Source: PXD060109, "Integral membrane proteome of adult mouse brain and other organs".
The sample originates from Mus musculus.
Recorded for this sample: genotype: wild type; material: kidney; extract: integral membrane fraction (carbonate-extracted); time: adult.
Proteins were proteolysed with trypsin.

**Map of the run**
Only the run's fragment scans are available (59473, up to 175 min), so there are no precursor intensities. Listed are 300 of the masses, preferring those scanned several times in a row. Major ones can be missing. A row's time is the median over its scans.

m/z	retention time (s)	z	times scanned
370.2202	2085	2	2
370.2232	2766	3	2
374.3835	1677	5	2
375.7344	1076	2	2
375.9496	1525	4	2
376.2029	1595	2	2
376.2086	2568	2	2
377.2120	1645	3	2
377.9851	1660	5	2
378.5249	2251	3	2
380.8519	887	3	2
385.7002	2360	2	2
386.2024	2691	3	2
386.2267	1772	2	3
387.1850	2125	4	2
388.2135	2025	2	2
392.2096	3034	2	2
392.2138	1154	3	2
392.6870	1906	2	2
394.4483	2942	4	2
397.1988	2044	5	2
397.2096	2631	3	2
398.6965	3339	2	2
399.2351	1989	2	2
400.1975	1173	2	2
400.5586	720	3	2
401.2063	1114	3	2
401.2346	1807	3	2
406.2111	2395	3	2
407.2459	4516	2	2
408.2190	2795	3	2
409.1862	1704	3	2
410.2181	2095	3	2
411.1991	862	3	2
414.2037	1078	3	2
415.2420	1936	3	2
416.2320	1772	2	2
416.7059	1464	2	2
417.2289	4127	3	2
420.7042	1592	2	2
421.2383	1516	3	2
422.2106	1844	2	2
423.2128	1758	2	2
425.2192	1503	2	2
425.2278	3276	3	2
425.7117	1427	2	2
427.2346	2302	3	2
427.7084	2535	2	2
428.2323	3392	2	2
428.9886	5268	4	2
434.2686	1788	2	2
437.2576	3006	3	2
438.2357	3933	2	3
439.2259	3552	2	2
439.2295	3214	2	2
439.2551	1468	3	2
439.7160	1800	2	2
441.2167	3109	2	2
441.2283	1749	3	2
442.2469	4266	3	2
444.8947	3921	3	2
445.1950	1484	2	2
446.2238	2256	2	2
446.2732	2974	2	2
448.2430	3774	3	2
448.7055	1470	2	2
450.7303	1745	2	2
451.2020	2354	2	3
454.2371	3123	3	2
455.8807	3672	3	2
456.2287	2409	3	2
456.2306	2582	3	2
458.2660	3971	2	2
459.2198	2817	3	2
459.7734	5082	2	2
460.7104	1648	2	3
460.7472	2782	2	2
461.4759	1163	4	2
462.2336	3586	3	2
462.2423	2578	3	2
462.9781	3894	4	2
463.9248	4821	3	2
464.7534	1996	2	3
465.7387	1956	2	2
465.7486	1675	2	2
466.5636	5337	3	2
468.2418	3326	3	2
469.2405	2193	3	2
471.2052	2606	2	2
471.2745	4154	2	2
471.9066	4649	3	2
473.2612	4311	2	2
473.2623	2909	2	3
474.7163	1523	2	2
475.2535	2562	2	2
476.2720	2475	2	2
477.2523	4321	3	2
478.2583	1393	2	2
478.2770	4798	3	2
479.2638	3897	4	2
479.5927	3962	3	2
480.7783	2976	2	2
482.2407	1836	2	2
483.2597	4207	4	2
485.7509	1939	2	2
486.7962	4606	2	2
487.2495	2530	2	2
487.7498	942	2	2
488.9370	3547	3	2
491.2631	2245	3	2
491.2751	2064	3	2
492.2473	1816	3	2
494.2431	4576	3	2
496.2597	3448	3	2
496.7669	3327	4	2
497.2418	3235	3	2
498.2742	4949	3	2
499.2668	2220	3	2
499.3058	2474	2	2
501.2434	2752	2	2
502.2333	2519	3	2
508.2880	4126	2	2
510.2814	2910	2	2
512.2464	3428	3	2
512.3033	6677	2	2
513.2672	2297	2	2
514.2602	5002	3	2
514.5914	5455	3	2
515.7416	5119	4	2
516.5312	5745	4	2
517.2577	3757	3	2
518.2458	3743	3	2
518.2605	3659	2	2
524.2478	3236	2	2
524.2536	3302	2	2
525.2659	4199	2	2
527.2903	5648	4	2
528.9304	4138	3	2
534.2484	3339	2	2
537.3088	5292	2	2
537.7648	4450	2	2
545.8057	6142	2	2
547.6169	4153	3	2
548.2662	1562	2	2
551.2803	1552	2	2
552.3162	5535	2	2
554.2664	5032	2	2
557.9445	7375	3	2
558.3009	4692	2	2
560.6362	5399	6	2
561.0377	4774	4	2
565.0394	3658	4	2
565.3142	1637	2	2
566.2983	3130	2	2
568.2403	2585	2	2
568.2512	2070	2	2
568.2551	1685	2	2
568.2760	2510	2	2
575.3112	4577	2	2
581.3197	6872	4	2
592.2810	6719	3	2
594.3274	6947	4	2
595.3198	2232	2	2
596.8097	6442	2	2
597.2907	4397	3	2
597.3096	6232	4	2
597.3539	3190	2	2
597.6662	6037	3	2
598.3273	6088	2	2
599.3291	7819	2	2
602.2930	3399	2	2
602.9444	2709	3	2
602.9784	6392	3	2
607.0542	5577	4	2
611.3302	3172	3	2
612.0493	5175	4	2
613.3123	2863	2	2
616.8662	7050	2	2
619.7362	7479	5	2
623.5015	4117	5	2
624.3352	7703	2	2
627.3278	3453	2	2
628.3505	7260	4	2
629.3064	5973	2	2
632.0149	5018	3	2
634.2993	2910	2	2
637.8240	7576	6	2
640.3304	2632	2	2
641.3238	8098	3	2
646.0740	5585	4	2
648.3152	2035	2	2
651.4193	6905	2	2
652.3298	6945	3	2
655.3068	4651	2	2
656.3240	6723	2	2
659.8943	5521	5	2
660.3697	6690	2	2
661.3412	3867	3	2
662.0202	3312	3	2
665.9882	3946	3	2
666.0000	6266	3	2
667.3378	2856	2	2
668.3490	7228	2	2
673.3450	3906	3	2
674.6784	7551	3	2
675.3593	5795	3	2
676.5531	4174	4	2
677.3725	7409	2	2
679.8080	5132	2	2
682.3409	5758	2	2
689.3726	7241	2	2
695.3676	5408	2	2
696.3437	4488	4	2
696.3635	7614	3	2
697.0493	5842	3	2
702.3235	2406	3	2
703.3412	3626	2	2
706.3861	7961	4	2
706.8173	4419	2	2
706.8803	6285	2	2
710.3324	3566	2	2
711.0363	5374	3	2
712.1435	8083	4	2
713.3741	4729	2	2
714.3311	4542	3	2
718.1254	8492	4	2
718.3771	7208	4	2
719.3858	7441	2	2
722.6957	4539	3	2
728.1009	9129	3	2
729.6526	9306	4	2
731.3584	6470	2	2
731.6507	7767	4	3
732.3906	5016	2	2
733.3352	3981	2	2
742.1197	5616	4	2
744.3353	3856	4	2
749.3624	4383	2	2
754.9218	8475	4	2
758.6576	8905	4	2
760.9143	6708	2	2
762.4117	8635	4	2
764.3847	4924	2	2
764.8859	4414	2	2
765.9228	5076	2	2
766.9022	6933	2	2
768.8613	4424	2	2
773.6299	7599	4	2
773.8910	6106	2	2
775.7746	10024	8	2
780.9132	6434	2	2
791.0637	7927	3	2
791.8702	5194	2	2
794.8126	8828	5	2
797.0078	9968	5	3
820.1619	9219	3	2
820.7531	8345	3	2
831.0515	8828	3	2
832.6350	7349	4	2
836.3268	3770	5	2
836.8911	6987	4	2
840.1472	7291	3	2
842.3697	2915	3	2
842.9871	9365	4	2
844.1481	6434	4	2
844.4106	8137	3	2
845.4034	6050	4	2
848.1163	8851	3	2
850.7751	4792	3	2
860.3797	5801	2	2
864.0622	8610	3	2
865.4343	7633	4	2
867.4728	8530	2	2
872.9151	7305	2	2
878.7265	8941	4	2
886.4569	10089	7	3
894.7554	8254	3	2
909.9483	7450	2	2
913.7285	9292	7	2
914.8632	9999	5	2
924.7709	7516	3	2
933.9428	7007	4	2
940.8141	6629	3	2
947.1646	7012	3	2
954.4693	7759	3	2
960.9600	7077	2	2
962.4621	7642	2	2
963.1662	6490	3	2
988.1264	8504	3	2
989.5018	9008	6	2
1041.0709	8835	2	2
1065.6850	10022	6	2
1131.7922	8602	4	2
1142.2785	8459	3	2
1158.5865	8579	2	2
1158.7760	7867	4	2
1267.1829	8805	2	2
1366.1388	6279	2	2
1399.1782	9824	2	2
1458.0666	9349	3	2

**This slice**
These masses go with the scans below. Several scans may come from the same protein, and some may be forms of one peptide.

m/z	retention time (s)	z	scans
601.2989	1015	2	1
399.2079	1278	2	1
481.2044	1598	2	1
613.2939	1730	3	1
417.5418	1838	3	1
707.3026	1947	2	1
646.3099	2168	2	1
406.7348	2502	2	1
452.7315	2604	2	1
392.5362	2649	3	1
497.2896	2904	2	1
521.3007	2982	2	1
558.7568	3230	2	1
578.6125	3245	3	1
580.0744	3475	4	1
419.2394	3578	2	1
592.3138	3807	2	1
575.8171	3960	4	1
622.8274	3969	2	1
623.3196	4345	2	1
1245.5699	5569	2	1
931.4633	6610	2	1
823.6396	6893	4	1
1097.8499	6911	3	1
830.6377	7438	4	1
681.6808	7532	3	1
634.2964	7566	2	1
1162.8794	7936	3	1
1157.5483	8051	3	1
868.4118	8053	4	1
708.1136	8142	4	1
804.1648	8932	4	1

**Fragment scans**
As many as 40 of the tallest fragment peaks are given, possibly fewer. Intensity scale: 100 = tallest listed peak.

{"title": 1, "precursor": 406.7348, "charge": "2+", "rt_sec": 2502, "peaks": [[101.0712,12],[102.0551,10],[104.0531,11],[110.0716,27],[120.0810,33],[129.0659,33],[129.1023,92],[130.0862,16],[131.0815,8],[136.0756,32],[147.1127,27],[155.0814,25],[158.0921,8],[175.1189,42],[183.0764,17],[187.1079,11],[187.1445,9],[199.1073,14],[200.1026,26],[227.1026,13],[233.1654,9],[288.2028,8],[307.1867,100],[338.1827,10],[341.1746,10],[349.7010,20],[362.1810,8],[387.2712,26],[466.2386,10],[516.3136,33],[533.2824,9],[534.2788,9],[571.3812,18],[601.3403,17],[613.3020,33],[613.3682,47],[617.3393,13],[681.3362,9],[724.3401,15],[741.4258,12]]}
Ions assigned:
175.1189	y1+ +R
288.2028	y2+ +I
387.2712	y3+ +V
516.3136	y4+ +E
613.3682	y5+ +P
307.1867	y5++
741.4258	y7+ +GA
129.0659	b2+ +AG
200.1026	b3+ +A
158.0921	y1-NH3+
101.0712	a2+
102.0551	imm(E)
Peptide matches:
1. AGAPEVIR - 99%
Protein: Peroxisome biogenesis factor 10 (Pex10, B1AUE5)

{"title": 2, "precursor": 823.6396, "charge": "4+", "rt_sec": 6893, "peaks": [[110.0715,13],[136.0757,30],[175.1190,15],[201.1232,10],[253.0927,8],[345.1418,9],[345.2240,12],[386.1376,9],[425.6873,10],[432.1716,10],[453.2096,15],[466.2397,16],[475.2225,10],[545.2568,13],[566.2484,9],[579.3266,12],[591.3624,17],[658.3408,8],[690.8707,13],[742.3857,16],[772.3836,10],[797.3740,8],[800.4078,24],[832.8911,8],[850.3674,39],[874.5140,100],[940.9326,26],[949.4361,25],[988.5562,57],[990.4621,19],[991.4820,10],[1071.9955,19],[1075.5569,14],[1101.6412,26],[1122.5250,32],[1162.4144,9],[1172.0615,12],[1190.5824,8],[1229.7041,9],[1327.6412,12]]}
Ions assigned:
175.1190	y1+ +R
466.2397	y4+ +GSF
579.3266	y5+ +L
742.3857	y6+ +Y
1075.5569	y9+ +GYL
1190.5824	y10+ +D
1327.6412	y11+ +H
797.3740	y13++ +HE
832.8911	y14++ +A
940.9326	y16++ +SE
990.4621	y17++ +V
1071.9955	y18++ +Y
1122.5250	y19++ +T
1172.0615	y20++ +V
201.1232	b2+ +SL
453.2096	b4+ +HD
850.3674	b8+
425.6873	b8++
949.4361	b9+ +V
475.2225	b9++
253.0927	int HD
110.0715	imm(H)
136.0757	imm(Y)
Peptide matches:
1. SLHDPDGQVVTYVSEAHEHDGYLYLGSFR - 99%
Protein: Adipocyte plasma membrane-associated protein (Apmap, Q9D7N9)
Likely interfering peptide: LSSEQLNPSVFVGLR, 2+, precursor 823.45. Ions: y3+ 345.2240, b5+ 545.2568, y5+ 591.3624, b6+ 658.3408, b7+ 772.3836, y8+ 874.5140, y9+ 988.5562, y10+ 1101.6412, y11+ 1229.7041

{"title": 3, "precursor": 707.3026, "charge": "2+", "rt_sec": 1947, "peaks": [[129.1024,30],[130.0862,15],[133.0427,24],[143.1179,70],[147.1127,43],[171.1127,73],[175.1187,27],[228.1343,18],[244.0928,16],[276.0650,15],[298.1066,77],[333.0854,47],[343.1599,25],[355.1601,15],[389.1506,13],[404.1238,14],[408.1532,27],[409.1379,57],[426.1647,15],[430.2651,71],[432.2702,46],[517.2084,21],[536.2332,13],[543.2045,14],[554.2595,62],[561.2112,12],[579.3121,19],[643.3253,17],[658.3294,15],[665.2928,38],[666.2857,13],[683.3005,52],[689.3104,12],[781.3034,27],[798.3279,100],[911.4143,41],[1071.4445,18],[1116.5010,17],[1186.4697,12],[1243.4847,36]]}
Ions assigned:
147.1127	y1+ +K
298.1066	y2+ +C(triox)
426.1647	y3+ +Q
554.2595	y4+ +K
683.3005	y5+ +E
798.3279	y6+ +D
911.4143	y7+ +L
1071.4445	y8+ +C(cam)
1186.4697	y9+ +D
1243.4847	y10+ +G
171.1127	b2+ +VA
228.1343	b3+ +G
343.1599	b4+ +D
1116.5010	b10+
129.1024	y1-H2O+
130.0862	y1-NH3+
408.1532	y3-H2O+
409.1379	y3-NH3+
665.2928	y5-H2O+
781.3034	y6-NH3+
143.1179	a2+
244.0928	int AGD
276.0650	int DC(cam)
333.0854	int GDC(cam)
389.1506	int DC(cam)L
404.1238	int AGDC(cam)
133.0427	imm(C(cam))
Peptide matches:
1. VAGDC(cam)LDEKQC(triox)K - 90%
Protein: Leucine-rich repeat-containing protein 59 (Lrrc59, Q922Q8)

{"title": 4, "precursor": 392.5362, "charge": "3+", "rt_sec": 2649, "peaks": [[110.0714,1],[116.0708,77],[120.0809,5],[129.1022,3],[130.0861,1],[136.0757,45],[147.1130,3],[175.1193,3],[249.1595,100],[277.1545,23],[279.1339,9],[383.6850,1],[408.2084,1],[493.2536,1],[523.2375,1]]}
Ions assigned: -
Peptide matches: no reliable match

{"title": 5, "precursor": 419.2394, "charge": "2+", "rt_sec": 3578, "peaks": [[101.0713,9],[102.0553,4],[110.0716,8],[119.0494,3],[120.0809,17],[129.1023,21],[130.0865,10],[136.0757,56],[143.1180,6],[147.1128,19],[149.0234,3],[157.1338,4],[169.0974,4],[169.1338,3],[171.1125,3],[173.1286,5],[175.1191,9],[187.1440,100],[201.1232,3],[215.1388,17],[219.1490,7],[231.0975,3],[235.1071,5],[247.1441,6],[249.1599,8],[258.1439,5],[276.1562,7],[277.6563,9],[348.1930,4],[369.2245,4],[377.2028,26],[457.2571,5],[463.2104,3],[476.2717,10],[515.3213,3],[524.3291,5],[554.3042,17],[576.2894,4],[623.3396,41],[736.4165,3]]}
Ions assigned:
147.1128	y1+ +K
276.1562	y2+ +E
377.2028	y3+ +T
476.2717	y4+ +V
623.3396	y5+ +F
736.4165	y6+ +L
215.1388	b2+ +TL
129.1023	y1-H2O+
130.0865	y1-NH3+
258.1439	y2-H2O+
187.1440	a2+
173.1286	int VT-CO
201.1232	int VT
219.1490	int FV-CO
231.0975	int TE
247.1441	int FV
348.1930	int FVT
102.0553	imm(E)
120.0809	imm(F)
Peptide matches:
1. TLFVTEK - 99%
Protein: Sideroflexin-5 (Sfxn5, Q925N0)

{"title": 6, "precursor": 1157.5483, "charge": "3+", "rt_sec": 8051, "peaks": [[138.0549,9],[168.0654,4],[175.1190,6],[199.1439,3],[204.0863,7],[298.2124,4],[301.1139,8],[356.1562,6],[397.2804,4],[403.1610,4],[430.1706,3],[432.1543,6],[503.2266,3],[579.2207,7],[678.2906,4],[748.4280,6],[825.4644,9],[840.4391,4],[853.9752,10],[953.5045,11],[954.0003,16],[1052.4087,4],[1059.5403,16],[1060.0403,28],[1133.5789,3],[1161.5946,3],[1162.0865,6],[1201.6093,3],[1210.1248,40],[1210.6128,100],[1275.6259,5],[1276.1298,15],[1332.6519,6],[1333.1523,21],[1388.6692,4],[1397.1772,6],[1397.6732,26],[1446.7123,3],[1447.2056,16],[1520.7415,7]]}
Ions assigned:
175.1190	y1+ +R
953.5045	y18++
1059.5403	y20++ +PD
1161.5946	y22++ +GF
1210.1248	y23++ +P
1275.6259	y24++ +M
1332.6519	y25++ +N
1397.1772	y26++ +E
1446.7123	y27++ +V
301.1139	b4+
432.1543	b5+ +M
579.2207	b6+ +F
678.2906	b7+ +V
1052.4087	b10+ +ENM
1201.6093	y23-NH3++
1388.6692	y26-NH3++
954.0003	y18++ 13C
1060.0403	y20++ 13C
1162.0865	y22++ 13C
1276.1298	y24++ 13C
Peptide matches:
1. GGADMFVENMPGFPDNIRPSSSGGYWVAAATIR - 90%
Protein: Adipocyte plasma membrane-associated protein (Apmap, Q9D7N9)

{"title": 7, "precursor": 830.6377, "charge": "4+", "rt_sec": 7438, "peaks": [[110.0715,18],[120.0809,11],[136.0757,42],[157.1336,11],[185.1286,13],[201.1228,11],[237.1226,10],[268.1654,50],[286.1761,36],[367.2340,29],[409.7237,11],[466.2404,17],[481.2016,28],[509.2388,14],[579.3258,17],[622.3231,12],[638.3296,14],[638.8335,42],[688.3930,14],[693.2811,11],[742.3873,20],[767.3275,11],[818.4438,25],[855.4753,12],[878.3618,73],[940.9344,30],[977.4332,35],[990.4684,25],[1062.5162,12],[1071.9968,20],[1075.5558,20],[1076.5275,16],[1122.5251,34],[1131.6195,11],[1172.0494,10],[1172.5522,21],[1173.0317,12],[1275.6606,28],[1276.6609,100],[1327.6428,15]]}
Compared with scan 2, this peptide measures about 27.99 Da heavier. The peaks in common include scan 2's y6+, y9+, y11+, y16++, y17++, y18++, y19++ and y20++. Moved by the same mass: that scan's b4+ to 481.2016, b8+ to 878.3618, b9+ to 977.4332.
Ions assigned:
466.2404	y4+
579.3258	y5+ +L
742.3873	y6+ +Y
855.4753	y7+ +L
1075.5558	y9+ +GY
1327.6428	y11+ +HD
940.9344	y16++
990.4684	y17++ +V
1071.9968	y18++ +Y
1122.5251	y19++ +T
1172.0494	y20++ +V
481.2016	b4+
693.2811	b6+ +PD
878.3618	b8+ +GQ
977.4332	b9+ +V
201.1228	a2+
110.0715	imm(H)
120.0809	imm(F)
136.0757	imm(Y)
1172.5522	y20++ 13C
Peptide matches:
1. (fo)-SLHDPDGQVVTYVSEAHEHDGYLYLGSFR - 60%
Protein: Adipocyte plasma membrane-associated protein (Apmap, Q9D7N9), if the peptide is right

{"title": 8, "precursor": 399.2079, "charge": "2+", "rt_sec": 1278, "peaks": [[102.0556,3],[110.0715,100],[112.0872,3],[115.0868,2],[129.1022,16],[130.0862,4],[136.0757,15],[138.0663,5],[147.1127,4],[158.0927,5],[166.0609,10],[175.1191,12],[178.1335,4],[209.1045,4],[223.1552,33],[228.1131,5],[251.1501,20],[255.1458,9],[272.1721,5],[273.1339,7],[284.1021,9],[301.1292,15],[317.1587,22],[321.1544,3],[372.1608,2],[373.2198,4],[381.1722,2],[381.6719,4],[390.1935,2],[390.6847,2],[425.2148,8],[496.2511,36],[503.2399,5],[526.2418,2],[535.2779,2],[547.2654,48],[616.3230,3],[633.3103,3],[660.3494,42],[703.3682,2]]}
Ions assigned: -
Peptide matches: no peptide assigned

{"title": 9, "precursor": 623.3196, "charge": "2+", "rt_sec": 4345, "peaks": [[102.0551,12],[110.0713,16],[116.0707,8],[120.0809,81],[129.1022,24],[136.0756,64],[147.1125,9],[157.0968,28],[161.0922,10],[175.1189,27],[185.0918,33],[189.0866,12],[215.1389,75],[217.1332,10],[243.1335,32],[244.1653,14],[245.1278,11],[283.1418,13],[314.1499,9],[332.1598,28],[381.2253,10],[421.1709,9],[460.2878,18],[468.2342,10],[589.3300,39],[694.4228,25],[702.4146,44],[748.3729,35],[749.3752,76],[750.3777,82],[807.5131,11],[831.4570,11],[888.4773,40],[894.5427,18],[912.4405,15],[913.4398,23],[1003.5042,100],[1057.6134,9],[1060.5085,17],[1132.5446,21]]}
Ions assigned:
175.1189	y1+ +R
460.2878	y4+ +TIA
589.3300	y5+ +E
702.4146	y6+ +I
831.4570	y7+ +E
888.4773	y8+ +G
1003.5042	y9+ +N(deam)
1132.5446	y10+ +E
243.1335	b2+ +LE
215.1389	a2+
102.0551	imm(E)
Peptide matches:
1. LEN(deam)GEIETIAR - 99%
Protein: Adipocyte plasma membrane-associated protein (Apmap, Q9D7N9)

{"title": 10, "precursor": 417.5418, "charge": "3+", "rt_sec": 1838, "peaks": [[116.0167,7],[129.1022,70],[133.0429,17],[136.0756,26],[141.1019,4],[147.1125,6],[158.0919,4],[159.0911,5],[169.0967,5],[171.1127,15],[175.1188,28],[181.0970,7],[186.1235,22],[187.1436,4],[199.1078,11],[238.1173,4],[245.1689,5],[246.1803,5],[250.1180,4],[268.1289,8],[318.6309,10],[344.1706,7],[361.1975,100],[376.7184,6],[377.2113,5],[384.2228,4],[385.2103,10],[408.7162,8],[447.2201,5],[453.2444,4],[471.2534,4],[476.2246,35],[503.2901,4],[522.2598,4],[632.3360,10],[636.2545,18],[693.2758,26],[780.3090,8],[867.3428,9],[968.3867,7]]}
Ions assigned:
175.1188	y1+ +R
503.2901	y4+ +EAK
632.3360	y5+ +E
158.0919	y1-NH3+
250.1180	a2+
136.0756	imm(Y)
Peptide matches:
1. YNNNLEEAKR - 90%
Protein: ATP-dependent translocase ABCB1 (Abcb1a, P21447)
Likely interfering peptide: GKPTSSGC(cam)DWR, 3+, precursor 417.52. Ions: b2+ 186.1235, y2+ 361.1975, b4+ 384.2228, b5+ 471.2534, y3+ 476.2246, y4+ 636.2545, y5+ 693.2758, y6+ 780.3090, y7+ 867.3428, y8+ 968.3867

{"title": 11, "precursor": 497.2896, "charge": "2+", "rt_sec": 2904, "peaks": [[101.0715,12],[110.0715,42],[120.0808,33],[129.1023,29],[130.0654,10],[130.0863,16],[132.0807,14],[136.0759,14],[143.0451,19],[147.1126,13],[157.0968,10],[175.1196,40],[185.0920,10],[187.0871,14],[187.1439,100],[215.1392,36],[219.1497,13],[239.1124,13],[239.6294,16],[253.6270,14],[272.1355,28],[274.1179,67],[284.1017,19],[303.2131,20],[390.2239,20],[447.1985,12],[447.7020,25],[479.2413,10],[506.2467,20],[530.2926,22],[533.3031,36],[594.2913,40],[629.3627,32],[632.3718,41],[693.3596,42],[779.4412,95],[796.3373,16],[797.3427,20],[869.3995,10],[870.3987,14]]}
Relative to scan 5, the neutral mass is about 156.10 Da heavier. Shared peaks include that scan's b2+. Moved by the same mass: scan 5's y1+ to 303.2131 (y2+ here), y3+ to 533.3031 (y4+ here), y4+ to 632.3718 (y5+ here), y5+ to 779.4412 (y6+ here).
Ions assigned:
175.1196	y1+ +R
303.2131	y2+ +K
533.3031	y4+ +TE
632.3718	y5+ +V
779.4412	y6+ +F
390.2239	y6++
215.1392	b2+ +TL
187.1439	a2+
120.0808	imm(F)
Peptide matches:
1. TLFVTEKR - 99%
Protein: Sideroflexin-5 (Sfxn5, Q925N0)

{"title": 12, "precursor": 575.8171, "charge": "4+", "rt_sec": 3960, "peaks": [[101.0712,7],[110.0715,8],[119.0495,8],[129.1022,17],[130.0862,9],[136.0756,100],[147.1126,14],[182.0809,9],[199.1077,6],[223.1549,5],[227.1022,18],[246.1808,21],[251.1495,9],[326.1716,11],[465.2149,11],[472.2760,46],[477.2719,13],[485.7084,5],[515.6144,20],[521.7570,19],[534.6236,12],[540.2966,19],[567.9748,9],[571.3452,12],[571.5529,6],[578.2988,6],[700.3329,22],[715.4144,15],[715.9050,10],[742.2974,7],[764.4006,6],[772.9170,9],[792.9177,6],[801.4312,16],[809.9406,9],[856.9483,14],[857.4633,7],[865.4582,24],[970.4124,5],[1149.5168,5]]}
Ions assigned:
147.1126	y1+ +K
246.1808	y2+ +V
472.2760	y4+ +PE
571.3452	y5+ +V
477.2719	b12+++
772.9170	b13++ +D
515.6144	b13+++
801.4312	b14++ +G
534.6236	b14+++
865.4582	b15++ +Q
129.1022	y1-H2O+
130.0862	y1-NH3+
764.4006	b13-NH3++
792.9177	b14-NH3++
856.9483	b15-NH3++
199.1077	int PE-CO
227.1022	int PE
326.1716	int VPE
101.0712	imm(Q)
Peptide matches:
1. (pyro)-QRRPLRPQVVTDDGQVPEVK - 90%
Protein: Adipocyte plasma membrane-associated protein (Apmap, Q9D7N9)

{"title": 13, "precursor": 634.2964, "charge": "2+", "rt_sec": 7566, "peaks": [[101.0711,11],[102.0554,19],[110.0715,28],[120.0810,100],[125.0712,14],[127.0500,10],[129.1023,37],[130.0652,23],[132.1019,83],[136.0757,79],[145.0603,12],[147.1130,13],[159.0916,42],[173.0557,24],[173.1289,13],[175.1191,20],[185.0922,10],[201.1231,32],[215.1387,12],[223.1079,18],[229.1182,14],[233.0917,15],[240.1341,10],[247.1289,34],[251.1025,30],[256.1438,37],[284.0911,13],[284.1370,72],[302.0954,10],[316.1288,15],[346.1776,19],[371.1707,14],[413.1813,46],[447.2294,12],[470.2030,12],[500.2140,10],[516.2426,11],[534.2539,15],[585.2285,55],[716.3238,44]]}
Ions assigned:
132.1019	y1+ +L
247.1289	y2+ +D
716.3238	y6+
251.1025	b2+ +YS
229.1182	y2-H2O+
233.0917	b2-H2O+
346.1776	b3-H2O+
447.2294	b4-H2O+
534.2539	b5-H2O+
223.1079	a2+
371.1707	int SPW
413.1813	int PWE
470.2030	int PWEG
500.2140	int SPWE
585.2285	int PWEGD
102.0554	imm(E)
136.0757	imm(Y)
159.0916	imm(W)
Peptide matches:
1. YSLTSPWEGDL - 90%
Protein: N-acetyltransferase family 8 member 7 (Nat8f7, E0CYR6)

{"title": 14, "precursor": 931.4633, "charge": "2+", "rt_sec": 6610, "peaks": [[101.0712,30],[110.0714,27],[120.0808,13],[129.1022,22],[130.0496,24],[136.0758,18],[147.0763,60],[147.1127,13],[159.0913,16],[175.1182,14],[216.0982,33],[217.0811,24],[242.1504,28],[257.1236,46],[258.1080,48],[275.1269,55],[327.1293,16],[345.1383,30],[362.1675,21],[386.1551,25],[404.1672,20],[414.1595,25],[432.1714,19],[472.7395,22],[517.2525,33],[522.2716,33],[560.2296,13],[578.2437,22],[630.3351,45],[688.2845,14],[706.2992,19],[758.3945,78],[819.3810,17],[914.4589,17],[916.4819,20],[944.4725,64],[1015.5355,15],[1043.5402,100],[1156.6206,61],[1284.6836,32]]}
Ions assigned:
147.0763	y1+ +Q
362.1675	y3+ +SQ
578.2437	y5+ +TD
706.2992	y6+ +Q
819.3810	y7+ +L
275.1269	b2+ +HH
404.1672	b3+ +E
517.2525	b4+ +I
630.3351	b5+ +L
758.3945	b6+ +Q
944.4725	b7+ +W
472.7395	b7++
1043.5402	b8+ +V
522.2716	b8++
1156.6206	b9+ +L
1284.6836	b10+ +Q
130.0496	y1-NH3+
257.1236	y2-H2O+
258.1080	y2-NH3+
345.1383	y3-NH3+
560.2296	y5-H2O+
688.2845	y6-H2O+
386.1551	b3-H2O+
916.4819	a7+
216.0982	int SQ
217.0811	int TD
242.1504	int LQ
432.1714	int QTDS
101.0712	imm(Q)
110.0714	imm(H)
159.0913	imm(W)
Peptide matches:
1. HHEILQWVLQTDSQQ - 99%
Protein: Leucine-rich repeat-containing protein 59 (Lrrc59, Q922Q8)

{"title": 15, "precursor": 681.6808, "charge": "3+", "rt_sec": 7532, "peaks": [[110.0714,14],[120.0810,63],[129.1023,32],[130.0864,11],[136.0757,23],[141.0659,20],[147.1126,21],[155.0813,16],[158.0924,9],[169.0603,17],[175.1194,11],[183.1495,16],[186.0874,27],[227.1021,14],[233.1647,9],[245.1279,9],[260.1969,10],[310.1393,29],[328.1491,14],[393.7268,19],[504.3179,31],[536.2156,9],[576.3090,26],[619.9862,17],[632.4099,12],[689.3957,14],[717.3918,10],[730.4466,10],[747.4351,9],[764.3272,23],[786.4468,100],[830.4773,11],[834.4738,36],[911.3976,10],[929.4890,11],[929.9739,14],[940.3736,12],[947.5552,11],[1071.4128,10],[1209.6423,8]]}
Ions assigned:
147.1126	y1+ +K
260.1969	y2+ +I
504.3179	y4+ +PF
632.4099	y5+ +K
747.4351	y6+ +D
834.4738	y7+ +S
947.5552	y8+ +L
1209.6423	y10+ +DF
619.9862	y16+++
186.0874	b2+ +AN
129.1023	y1-H2O+
130.0864	y1-NH3+
169.0603	b2-NH3+
158.0924	a2+
536.2156	int PGFSM(ox)
120.0810	imm(F)
Peptide matches:
1. ANPGFSM(ox)LDFLSDKPFIK - 99%
Protein: Adipocyte plasma membrane-associated protein (Apmap, Q9D7N9)
Likely interfering peptide: IAQFLSGIPETVPLSTVNR, 3+, precursor 681.38. Ions: y1+ 175.1194, y5+ 576.3090, y6+ 689.3957, b7+ 717.3918, y7+ 786.4468, b8+ 830.4773

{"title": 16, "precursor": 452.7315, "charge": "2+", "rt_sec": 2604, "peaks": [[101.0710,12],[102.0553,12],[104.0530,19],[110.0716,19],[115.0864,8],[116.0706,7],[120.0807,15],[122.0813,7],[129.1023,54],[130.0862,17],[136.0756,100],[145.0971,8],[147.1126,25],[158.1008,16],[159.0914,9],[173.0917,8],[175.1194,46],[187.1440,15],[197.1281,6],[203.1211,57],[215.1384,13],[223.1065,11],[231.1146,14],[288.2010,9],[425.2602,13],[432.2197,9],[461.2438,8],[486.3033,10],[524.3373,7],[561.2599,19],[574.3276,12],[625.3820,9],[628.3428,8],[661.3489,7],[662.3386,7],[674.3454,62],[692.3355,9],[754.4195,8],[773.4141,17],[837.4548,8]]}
Ions assigned:
175.1194	y1+ +R
432.2197	y3+ +QE
561.2599	y4+ +E
674.3454	y5+ +L
773.4141	y6+ +V
231.1146	b2+ +MV
203.1211	a2+
101.0710	imm(Q)
102.0553	imm(E)
104.0530	imm(M)
Peptide matches:
1. MVLEQER - 99%
Protein: Kinesin-1 heavy chain (Kif5b, Q61768)

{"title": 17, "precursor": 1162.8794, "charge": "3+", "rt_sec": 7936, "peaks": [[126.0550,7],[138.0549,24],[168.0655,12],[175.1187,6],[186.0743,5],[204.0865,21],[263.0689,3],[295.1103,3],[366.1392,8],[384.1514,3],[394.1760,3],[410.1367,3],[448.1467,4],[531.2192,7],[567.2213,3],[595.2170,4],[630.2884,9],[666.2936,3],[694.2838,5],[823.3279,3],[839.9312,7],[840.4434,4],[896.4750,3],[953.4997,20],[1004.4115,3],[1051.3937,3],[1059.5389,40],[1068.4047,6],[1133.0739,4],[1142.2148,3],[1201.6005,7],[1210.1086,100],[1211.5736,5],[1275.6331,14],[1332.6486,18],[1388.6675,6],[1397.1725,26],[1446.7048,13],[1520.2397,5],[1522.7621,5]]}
Against scan 6, this peptide measures about 15.99 Da heavier. Recurring here: scan 6's y1+, y18++, y20++, y23++, y24++, y25++, y26++ and y27++. Moved by the same mass: scan 6's b5+ to 448.1467, b6+ to 595.2170, b7+ to 694.2838, b10+ to 1068.4047.
Ions assigned:
175.1187	y1+ +R
1522.7621	y15+
839.9312	y16++ +R
896.4750	y17++ +I
953.4997	y18++ +N
1059.5389	y20++ +PD
1133.0739	y21++ +F
1210.1086	y23++ +PG
1275.6331	y24++ +M
1332.6486	y25++ +N
1397.1725	y26++ +E
1446.7048	y27++ +V
1520.2397	y28++ +F
448.1467	b5+
595.2170	b6+ +F
694.2838	b7+ +V
823.3279	b8+ +E
1068.4047	b10+ +NM
1201.6005	y23-NH3++
1388.6675	y26-NH3++
384.1514	b5-CH4SO+
531.2192	b6-CH4SO+
630.2884	b7-CH4SO+
1004.4115	b10-CH4SO+
1051.3937	b10-NH3+
567.2213	a6+
666.2936	a7+
263.0689	int DM(ox)
295.1103	int M(ox)F
394.1760	int M(ox)FV
410.1367	int DM(ox)F
Peptide matches:
1. GGADM(ox)FVENMPGFPDNIRPSSSGGYWVAAATIR - 90%
Protein: Adipocyte plasma membrane-associated protein (Apmap, Q9D7N9)

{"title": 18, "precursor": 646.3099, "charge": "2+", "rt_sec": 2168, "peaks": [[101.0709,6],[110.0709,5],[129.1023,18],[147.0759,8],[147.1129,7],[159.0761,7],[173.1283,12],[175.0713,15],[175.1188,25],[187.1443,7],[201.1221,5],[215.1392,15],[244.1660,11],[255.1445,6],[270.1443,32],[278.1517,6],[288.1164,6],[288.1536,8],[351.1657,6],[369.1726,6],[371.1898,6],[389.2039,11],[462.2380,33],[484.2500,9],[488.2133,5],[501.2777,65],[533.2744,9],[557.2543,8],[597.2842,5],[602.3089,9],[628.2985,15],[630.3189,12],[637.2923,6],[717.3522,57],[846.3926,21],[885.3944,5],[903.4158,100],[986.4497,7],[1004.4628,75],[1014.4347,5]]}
Ions assigned:
175.1188	y1+ +R
717.3522	b7+
637.2923	parent-H2O++
101.0709	imm(Q)
Peptide matches:
1. TELGSQTPESSR - 20%
2. TGSERVAQQC(cam)R - 10%
The evidence is split between these peptides.
Protein: KAT8 regulatory NSL complex subunit 2 (Kansl2, Q8BQR4), if the peptide is right

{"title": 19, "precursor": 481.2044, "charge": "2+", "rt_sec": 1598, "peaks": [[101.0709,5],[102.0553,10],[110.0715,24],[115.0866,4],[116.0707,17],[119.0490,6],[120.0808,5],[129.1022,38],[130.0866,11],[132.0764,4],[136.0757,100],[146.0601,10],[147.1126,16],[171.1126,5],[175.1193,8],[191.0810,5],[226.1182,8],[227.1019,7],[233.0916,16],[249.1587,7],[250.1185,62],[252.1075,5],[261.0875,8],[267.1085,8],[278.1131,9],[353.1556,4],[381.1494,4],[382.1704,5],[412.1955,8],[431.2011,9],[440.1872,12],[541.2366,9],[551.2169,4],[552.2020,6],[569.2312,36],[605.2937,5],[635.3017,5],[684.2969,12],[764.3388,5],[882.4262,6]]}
Ions assigned: -
Peptide matches: no peptide assigned

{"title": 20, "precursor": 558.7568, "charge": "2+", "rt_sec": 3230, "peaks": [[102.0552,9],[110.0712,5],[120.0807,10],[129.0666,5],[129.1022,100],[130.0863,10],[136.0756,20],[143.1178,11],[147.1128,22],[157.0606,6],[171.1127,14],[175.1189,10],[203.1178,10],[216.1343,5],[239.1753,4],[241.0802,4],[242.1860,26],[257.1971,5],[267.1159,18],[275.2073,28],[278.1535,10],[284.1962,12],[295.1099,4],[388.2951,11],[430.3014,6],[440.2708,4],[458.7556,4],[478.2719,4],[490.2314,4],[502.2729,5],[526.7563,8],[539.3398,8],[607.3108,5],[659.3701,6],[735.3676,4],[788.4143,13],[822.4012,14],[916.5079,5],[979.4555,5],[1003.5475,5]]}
Ions assigned:
147.1128	y1+ +K
278.1535	y2+ +M
478.2719	y4+ +TV
607.3108	y5+ +E
735.3676	y6+ +Q
822.4012	y7+ +S
295.1099	b2+ +M(ox)F
129.1022	y1-H2O+
130.0863	y1-NH3+
267.1159	a2+
526.7563	parent-CH4SO++
102.0552	imm(E)
120.0807	imm(F)
Peptide matches:
1. M(ox)FSQETVMK - 99%
Protein: Adipocyte plasma membrane-associated protein (Apmap, Q9D7N9)

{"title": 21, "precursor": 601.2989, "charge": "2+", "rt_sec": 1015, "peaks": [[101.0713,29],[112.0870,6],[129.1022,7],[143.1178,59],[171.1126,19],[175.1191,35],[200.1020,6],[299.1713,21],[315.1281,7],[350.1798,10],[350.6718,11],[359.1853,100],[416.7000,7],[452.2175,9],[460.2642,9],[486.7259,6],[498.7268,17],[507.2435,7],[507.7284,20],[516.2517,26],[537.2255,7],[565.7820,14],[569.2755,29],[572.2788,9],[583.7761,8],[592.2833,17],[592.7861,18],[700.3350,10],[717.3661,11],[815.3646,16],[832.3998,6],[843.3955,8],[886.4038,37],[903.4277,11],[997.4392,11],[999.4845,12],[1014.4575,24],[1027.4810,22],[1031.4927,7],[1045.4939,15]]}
Ions assigned:
175.1191	y1+ +R
460.2642	y3+ +RE
717.3661	y5+ +QE
359.1853	y5++
832.3998	y6+ +D
416.7000	y6++
903.4277	y7+ +A
452.2175	y7++
1031.4927	y8+ +Q
516.2517	y8++
565.7820	y9++ +V
171.1126	b2+ +AV
299.1713	b3+ +Q
1027.4810	b9+
572.2788	y4-NH3+
700.3350	y5-NH3+
350.1798	y5-H2O++
350.6718	y5-NH3++
815.3646	y6-NH3+
886.4038	y7-NH3+
1014.4575	y8-NH3+
507.2435	y8-H2O++
507.7284	y8-NH3++
143.1178	a2+
999.4845	a9+
592.7861	parent-NH3++
200.1020	int QA
315.1281	int QAD
101.0713	imm(Q)
112.0870	imm(R-NH3)
Peptide matches:
1. AVQADQERER - 99%
Protein: Leucine-rich repeat-containing protein 59 (Lrrc59, Q922Q8)

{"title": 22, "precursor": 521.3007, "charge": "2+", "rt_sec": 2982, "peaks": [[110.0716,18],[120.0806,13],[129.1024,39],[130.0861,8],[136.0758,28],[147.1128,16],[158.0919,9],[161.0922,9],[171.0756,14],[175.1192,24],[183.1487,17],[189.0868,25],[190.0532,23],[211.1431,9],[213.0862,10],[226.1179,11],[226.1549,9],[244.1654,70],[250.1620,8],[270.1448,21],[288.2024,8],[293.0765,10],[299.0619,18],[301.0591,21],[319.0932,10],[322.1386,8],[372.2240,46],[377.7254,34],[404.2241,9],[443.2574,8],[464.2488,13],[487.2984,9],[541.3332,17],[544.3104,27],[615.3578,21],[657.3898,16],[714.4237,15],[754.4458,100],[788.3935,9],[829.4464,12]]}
Ions assigned:
147.1128	y1+ +K
372.2240	y3+ +PQ
443.2574	y4+ +A
544.3104	y5+ +T
657.3898	y6+ +L
754.4458	y7+ +P
377.7254	y7++
189.0868	b2+ +TS
129.1024	y1-H2O+
130.0861	y1-NH3+
171.0756	b2-H2O+
270.1448	b3-H2O+
161.0922	a2+
183.1487	int PL-CO
211.1431	int PL
226.1179	int PQ
Peptide matches:
1. TSVPLTAPQK - 99%
Protein: Ganglioside GM2 activator (Gm2a, Q60648)

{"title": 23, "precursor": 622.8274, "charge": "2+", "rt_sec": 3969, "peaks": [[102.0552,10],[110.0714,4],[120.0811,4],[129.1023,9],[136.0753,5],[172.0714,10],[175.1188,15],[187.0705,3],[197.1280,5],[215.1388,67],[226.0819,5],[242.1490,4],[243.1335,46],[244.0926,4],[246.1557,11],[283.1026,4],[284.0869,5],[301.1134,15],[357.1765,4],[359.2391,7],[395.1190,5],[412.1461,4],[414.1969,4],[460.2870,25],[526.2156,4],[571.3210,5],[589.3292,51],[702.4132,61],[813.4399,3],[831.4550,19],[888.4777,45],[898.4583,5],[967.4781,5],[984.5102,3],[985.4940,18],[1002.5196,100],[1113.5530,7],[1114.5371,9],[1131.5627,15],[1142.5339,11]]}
Against scan 9, the neutral mass is about 0.98 Da lighter. Recurring here: scan 9's b2+, y1+, y4+, y5+, y6+, y7+ and y8+. Moved by the same mass: scan 9's y9+ to 1002.5196, y10+ to 1131.5627.
Ions assigned:
175.1188	y1+ +R
246.1557	y2+ +A
359.2391	y3+ +I
460.2870	y4+ +T
589.3292	y5+ +E
702.4132	y6+ +I
831.4550	y7+ +E
888.4777	y8+ +G
1002.5196	y9+ +N
1131.5627	y10+ +E
243.1335	b2+ +LE
357.1765	b3+ +N
414.1969	b4+ +G
571.3210	y5-H2O+
813.4399	y7-H2O+
984.5102	y9-H2O+
985.4940	y9-NH3+
1113.5530	y10-H2O+
1114.5371	y10-NH3+
526.2156	b5-NH3+
215.1388	a2+
172.0714	int NG
187.0705	int GE
226.0819	int EN-H2O
244.0926	int EN
283.1026	int ENG-H2O
301.1134	int ENG
102.0552	imm(E)
Peptide matches:
1. LENGEIETIAR - 99%
Protein: Adipocyte plasma membrane-associated protein (Apmap, Q9D7N9)

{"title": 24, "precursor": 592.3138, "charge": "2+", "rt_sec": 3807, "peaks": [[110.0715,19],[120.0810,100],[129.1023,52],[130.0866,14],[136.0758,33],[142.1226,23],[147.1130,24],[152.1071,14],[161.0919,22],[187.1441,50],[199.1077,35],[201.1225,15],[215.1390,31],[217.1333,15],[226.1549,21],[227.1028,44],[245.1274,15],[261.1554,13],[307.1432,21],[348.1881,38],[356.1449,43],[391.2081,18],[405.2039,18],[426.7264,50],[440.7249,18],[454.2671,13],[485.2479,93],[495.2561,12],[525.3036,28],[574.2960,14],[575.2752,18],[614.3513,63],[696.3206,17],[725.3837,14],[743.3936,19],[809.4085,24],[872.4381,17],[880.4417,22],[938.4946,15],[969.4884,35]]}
Ions assigned:
161.0919	y2+ +AA
614.3513	y6+
743.3936	y7+ +E
872.4381	y8+ +E
969.4884	y9+ +P
485.2479	y9++
215.1390	b2+ +LT
725.3837	y7-H2O+
187.1441	a2+
356.1449	int PEE
454.2671	int PKDL
525.3036	int PKDLA
696.3206	int PEEPKD
Peptide matches:
1. LTPEEPKDLAA - 90%
Protein: Transmembrane protein 213 (Tmem213, Q08EA8)

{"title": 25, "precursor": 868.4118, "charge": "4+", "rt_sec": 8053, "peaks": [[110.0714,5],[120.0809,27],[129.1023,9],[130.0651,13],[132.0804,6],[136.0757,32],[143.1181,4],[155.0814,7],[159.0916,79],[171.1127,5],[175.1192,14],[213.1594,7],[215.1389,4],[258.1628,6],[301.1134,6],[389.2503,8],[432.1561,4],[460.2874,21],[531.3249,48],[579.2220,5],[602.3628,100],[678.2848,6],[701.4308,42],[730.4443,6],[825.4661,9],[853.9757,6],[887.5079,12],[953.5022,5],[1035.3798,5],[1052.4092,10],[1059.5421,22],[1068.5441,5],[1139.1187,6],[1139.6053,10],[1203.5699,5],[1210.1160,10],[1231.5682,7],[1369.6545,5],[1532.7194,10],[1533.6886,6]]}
The same neutral mass as scan 6, at another charge and at about the same time. Recurring here: scan 6's b5+, b6+, b7+, b10+, y1+, y18++, y20++ and y23++.
Ions assigned:
175.1192	y1+ +R
389.2503	y3+ +TI
460.2874	y4+ +A
531.3249	y5+ +A
602.3628	y6+ +A
701.4308	y7+ +V
887.5079	y8+ +W
953.5022	y18++
1059.5421	y20++ +PD
1210.1160	y23++ +PGF
301.1134	b4+
432.1561	b5+ +M
579.2220	b6+ +F
678.2848	b7+ +V
1052.4092	b10+ +ENM
1035.3798	b10-NH3+
143.1181	int VA-CO
155.0814	int PG
171.1127	int VA
215.1389	int TI
120.0809	imm(F)
136.0757	imm(Y)
159.0916	imm(W)
Peptide matches:
1. GGADMFVENMPGFPDNIRPSSSGGYWVAAATIR - 90%
Protein: Adipocyte plasma membrane-associated protein (Apmap, Q9D7N9)

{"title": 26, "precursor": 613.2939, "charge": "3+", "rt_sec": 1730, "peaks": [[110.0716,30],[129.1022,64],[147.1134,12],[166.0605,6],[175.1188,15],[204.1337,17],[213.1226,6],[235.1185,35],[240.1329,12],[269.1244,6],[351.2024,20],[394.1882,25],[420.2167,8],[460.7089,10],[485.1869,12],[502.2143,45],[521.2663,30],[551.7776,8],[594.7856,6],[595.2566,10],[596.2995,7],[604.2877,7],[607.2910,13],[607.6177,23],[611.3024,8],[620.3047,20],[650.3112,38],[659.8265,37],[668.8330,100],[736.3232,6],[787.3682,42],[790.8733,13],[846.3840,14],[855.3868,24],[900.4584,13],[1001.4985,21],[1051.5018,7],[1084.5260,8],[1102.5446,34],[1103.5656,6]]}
Ions assigned:
175.1188	y1+ +R
420.2167	y4+ +ASS
521.2663	y5+ +T
650.3112	y6+ +E
787.3682	y7+ +H
394.1882	y7++
900.4584	y8+ +L
1001.4985	y9+ +T
1102.5446	y10+ +T
551.7776	y10++
620.3047	y11++ +H
668.8330	y12++ +P
790.8733	y14++ +ED
855.3868	y15++ +E
502.2143	b4+
736.3232	b6+ +PH
1051.5018	b9+ +TTL
594.7856	b10++ +H
1084.5260	y10-H2O+
611.3024	y11-H2O++
659.8265	y12-H2O++
846.3840	y15-H2O++
240.1329	b2-H2O+
485.1869	b4-NH3+
460.7089	b8-H2O++
607.2910	parent-H2O+++
607.6177	parent-NH3+++
235.1185	int PH
110.0716	imm(H)
Peptide matches:
1. KEEDPHTTLHETASSR - 99%
Protein: Phospholipid phosphatase 1 (Plpp1, Q61469)

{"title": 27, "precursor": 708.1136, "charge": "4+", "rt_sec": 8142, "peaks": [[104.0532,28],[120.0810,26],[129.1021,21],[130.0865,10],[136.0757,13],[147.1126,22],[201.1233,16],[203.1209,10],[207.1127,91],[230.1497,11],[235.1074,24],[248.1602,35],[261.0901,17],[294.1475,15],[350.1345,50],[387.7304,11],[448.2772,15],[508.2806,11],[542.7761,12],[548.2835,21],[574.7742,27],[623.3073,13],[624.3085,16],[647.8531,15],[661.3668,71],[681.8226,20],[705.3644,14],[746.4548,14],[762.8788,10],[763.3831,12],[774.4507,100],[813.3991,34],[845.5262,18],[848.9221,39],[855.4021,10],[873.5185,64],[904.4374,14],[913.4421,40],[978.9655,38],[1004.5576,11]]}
Ions assigned:
147.1126	y1+ +K
248.1602	y2+ +T
448.2772	y4+ +TV
855.4021	y7+ +EYD
647.8531	y11++
705.3644	y12++ +D
762.8788	y13++ +D
813.3991	y14++ +T
848.9221	y15++ +A
913.4421	y16++ +E
978.9655	y17++ +M
548.2835	b4+
661.3668	b5+ +L
774.4507	b6+ +L
387.7304	b6++
873.5185	b7+ +V
1004.5576	b8+ +M
129.1021	y1-H2O+
130.0865	y1-NH3+
230.1497	y2-H2O+
904.4374	y16-H2O++
746.4548	a6+
845.5262	a7+
201.1233	int TV
261.0901	int ME
104.0532	imm(M)
136.0757	imm(Y)
763.3831	y13++ 13C
Peptide matches:
1. RDYLLLVMEATDDGRLLEYDTVTK - 99%
Protein: Adipocyte plasma membrane-associated protein (Apmap, Q9D7N9)

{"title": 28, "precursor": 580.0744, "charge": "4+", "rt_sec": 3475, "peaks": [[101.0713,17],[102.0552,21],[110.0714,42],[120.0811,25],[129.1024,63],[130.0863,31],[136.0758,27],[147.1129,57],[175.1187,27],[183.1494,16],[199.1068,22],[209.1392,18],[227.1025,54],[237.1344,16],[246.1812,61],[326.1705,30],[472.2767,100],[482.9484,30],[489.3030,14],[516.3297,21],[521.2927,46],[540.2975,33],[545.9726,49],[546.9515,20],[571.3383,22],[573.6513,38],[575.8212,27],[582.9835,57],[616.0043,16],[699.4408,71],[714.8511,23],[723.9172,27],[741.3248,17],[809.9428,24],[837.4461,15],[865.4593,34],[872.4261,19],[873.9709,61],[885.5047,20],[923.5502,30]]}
Relative to scan 12, the neutral mass is about 17.03 Da heavier. Recurring here: scan 12's y1+, y2+ and y4+. Shifted by that mass, divided by the ion's charge: that scan's b12+++ to 482.9484, b13+++ to 521.2927, b14++ to 809.9428, b14+++ to 540.2975, b15++ to 873.9709.
Ions assigned:
147.1129	y1+ +K
246.1812	y2+ +V
472.2767	y4+ +PE
723.9172	b12++
482.9484	b12+++
521.2927	b13+++ +D
809.9428	b14++ +G
540.2975	b14+++
873.9709	b15++ +Q
582.9835	b15+++
616.0043	b16+++ +V
129.1024	y1-H2O+
130.0863	y1-NH3+
865.4593	b15-NH3++
101.0713	a1+
575.8212	parent-NH3++++
199.1068	int PE-CO
227.1025	int PE
326.1705	int VPE
102.0552	imm(E)
Peptide matches:
1. QRRPLRPQVVTDDGQVPEVK - 90%
Protein: Adipocyte plasma membrane-associated protein (Apmap, Q9D7N9)

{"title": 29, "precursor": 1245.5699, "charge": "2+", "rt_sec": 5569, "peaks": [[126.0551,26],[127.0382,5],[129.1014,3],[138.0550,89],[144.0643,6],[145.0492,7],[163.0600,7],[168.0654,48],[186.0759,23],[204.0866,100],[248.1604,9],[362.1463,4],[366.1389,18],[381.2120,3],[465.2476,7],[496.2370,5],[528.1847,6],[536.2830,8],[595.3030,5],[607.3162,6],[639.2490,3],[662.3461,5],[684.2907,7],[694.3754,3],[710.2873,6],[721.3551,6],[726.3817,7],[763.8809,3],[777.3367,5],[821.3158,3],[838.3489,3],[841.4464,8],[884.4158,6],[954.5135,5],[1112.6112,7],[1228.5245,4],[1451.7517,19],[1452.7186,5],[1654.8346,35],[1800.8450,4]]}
Ions assigned:
381.2120	y3+ +AYK
496.2370	y4+ +D
595.3030	y5+ +V
694.3754	y6+ +V
841.4464	y7+ +F
954.5135	y8+ +L
1112.6112	y10+ +GT
662.3461	y12++ +PN
129.1014	y1-H2O+
138.0550	HexNAc fragment oxonium
144.0643	HexNAc fragment oxonium
168.0654	HexNAc-2H2O oxonium
186.0759	HexNAc-H2O oxonium
204.0866	HexNAc oxonium
366.1389	HexHexNAc oxonium
528.1847	Hex2HexNAc oxonium
726.3817	Y0++
1451.7517	Y0+
1654.8346	Y1+
Peptide matches:
1. AGPNGTLFVVDAYK with an N-glycan of about 1038 Da, composition not settled - 90%
Protein: Adipocyte plasma membrane-associated protein (Apmap, Q9D7N9)

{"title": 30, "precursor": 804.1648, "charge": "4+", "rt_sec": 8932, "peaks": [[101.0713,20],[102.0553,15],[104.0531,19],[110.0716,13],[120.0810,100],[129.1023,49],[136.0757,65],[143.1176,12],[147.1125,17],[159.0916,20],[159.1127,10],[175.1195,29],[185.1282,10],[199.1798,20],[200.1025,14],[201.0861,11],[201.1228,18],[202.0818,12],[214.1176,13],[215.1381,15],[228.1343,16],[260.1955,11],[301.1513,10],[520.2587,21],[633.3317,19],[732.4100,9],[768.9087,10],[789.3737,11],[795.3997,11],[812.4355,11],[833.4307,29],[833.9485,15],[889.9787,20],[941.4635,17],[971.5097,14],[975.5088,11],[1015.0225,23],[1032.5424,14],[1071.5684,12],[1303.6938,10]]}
Ions assigned:
147.1125	y1+ +K
260.1955	y2+ +L
768.9087	y13++
833.4307	y14++ +E
889.9787	y15++ +L
971.5097	y16++ +Y
1015.0225	y17++ +S
1071.5684	y18++ +L
202.0818	b2+ +SN
812.4355	b8+
941.4635	b9+ +E
129.1023	y1-H2O+
795.3997	b8-NH3+
101.0713	imm(Q)
102.0553	imm(E)
104.0531	imm(M)
136.0757	imm(Y)
Peptide matches:
1. SNAQQIVAEMLSYLETADYSIREEIVLK - 90%
Protein: AP-2 complex subunit alpha-2 (Ap2a2, P17427)
Likely interfering peptide: SVC(cam)ETVLMDFDALVQAQTGLGTAAVIVMDR, 4+, precursor 803.40. Ions: y1+ 175.1195, y6+ 732.4100, b7+ 789.3737, y10+ 1032.5424, y13+ 1303.6938

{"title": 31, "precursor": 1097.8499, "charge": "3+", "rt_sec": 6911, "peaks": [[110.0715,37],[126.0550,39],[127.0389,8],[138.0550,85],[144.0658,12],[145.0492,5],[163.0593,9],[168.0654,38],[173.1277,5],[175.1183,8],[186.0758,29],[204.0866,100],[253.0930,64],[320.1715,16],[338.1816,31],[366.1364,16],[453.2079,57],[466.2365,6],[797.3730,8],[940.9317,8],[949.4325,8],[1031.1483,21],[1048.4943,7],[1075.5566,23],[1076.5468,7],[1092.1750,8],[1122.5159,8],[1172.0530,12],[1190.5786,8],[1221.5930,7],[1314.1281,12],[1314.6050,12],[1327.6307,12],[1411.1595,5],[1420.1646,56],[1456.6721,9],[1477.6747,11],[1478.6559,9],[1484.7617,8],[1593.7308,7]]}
Same neutral mass as scan 2, at another charge and at about the same time. Recurring here: that scan's y4+, y9+, y10+, y11+, y13++, y16++, y19++ and y20++.
Ions assigned:
175.1183	y1+ +R
466.2365	y4+ +GSF
1075.5566	y9+
1190.5786	y10+ +D
1327.6307	y11+ +H
1456.6721	y12+ +E
1593.7308	y13+ +H
797.3730	y13++
940.9317	y16++ +SEA
1122.5159	y19++ +TYV
1172.0530	y20++ +V
1221.5930	y21++ +V
1314.1281	y23++ +GQ
1420.1646	y25++ +PD
1477.6747	y26++ +D
338.1816	b3+ +SLH
453.2079	b4+ +D
949.4325	b9+
1048.4943	b10+ +V
1411.1595	y25-H2O++
320.1715	b3-H2O+
173.1277	a2+
1092.1750	parent-NH3+++
253.0930	int HD
110.0715	imm(H)
Peptide matches:
1. SLHDPDGQVVTYVSEAHEHDGYLYLGSFR - 99%
Protein: Adipocyte plasma membrane-associated protein (Apmap, Q9D7N9)

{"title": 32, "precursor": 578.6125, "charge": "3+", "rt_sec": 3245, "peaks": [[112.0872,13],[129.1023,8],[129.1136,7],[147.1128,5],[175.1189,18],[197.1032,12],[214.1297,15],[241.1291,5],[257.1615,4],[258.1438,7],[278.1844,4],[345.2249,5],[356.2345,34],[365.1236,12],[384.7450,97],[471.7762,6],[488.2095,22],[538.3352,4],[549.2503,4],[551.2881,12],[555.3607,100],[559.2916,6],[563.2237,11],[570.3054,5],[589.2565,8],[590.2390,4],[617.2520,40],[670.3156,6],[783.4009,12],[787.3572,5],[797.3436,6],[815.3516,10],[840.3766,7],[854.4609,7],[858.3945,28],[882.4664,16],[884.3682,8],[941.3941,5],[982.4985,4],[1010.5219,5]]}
Ions assigned:
175.1189	y1+ +R
345.2249	y3+ +GI
555.3607	y5+ +PL
278.1844	y5++
356.2345	y6++ +R
384.7450	y7++ +G
559.2916	y10++ +PTC(triox)
488.2095	b4+
617.2520	b5+ +E
815.3516	b7+ +PT
590.2390	b10++ +C(triox)GR
538.3352	y5-NH3+
241.1291	b2-NH3+
797.3436	b7-H2O+
589.2565	a5+
787.3572	a7+
214.1297	int GR
365.1236	int C(triox)GR
563.2237	int PTC(triox)GR
112.0872	imm(R-NH3)
129.1136	imm(R)
Peptide matches:
1. TRDDEPTC(triox)GRPLGIR - 90%
Protein: Adipocyte plasma membrane-associated protein (Apmap, Q9D7N9)

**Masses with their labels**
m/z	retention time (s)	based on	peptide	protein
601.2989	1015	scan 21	AVQADQERER	Lrrc59
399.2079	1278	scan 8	unknown	-
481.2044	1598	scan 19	unknown	-
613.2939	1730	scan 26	KEEDPHTTLHETASSR	Plpp1
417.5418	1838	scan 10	YNNNLEEAKR	Abcb1a
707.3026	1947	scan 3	VAGDC(cam)LDEKQC(triox)K	Lrrc59
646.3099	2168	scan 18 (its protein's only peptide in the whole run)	TELGSQTPESSR (only a guess)	Kansl2, if the peptide is right (rests on one peptide)
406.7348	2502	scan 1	AGAPEVIR	Pex10
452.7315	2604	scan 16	MVLEQER	Kif5b
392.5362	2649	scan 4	unknown	-
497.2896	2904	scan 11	TLFVTEKR	Sfxn5
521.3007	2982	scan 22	TSVPLTAPQK	Gm2a
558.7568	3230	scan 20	M(ox)FSQETVMK	Apmap
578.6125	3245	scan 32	TRDDEPTC(triox)GRPLGIR	Apmap
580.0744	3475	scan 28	QRRPLRPQVVTDDGQVPEVK	Apmap
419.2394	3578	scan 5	TLFVTEK	Sfxn5
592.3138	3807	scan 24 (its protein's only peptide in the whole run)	LTPEEPKDLAA	Tmem213 (rests on one peptide)
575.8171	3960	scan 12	(pyro)-QRRPLRPQVVTDDGQVPEVK	Apmap
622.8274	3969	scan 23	LENGEIETIAR	Apmap
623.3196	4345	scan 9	LEN(deam)GEIETIAR	Apmap
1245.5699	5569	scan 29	AGPNGTLFVVDAYK with an N-glycan of about 1038 Da, composition not settled	Apmap
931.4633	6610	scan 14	HHEILQWVLQTDSQQ	Lrrc59
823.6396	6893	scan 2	SLHDPDGQVVTYVSEAHEHDGYLYLGSFR	Apmap
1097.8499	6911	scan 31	SLHDPDGQVVTYVSEAHEHDGYLYLGSFR	Apmap
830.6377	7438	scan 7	(fo)-SLHDPDGQVVTYVSEAHEHDGYLYLGSFR (uncertain)	Apmap, if the peptide is right
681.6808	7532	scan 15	ANPGFSM(ox)LDFLSDKPFIK	Apmap
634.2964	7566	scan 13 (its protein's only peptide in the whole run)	YSLTSPWEGDL	Nat8f7 (rests on one peptide)
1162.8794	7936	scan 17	GGADM(ox)FVENMPGFPDNIRPSSSGGYWVAAATIR	Apmap
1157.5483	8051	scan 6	GGADMFVENMPGFPDNIRPSSSGGYWVAAATIR	Apmap
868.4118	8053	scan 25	GGADMFVENMPGFPDNIRPSSSGGYWVAAATIR	Apmap
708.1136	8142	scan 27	RDYLLLVMEATDDGRLLEYDTVTK	Apmap
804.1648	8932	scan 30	SNAQQIVAEMLSYLETADYSIREEIVLK	Ap2a2

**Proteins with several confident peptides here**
- Scans 2, 6, 9, 12, 15, 17, 20, 23, 25, 27, 28, 29, 31 and 32: 9 peptides of Adipocyte plasma membrane-associated protein (Apmap, Q9D7N9). These scans cover residues 9-28, 123-133, 141-169, 223-246, 291-341, 347-355 and 375-403 of its 415 residues. Scan 7 may belong here too.
- Scans 3, 14 and 21: 3 peptides of Leucine-rich repeat-containing protein 59 (Lrrc59, Q922Q8). These scans cover residues 127-138, 150-159 and 293-307 of its 307 residues.
- Scans 5 and 11: 2 peptides of Sideroflexin-5 (Sfxn5, Q925N0). These scans cover residues 54-61 of its 342 residues.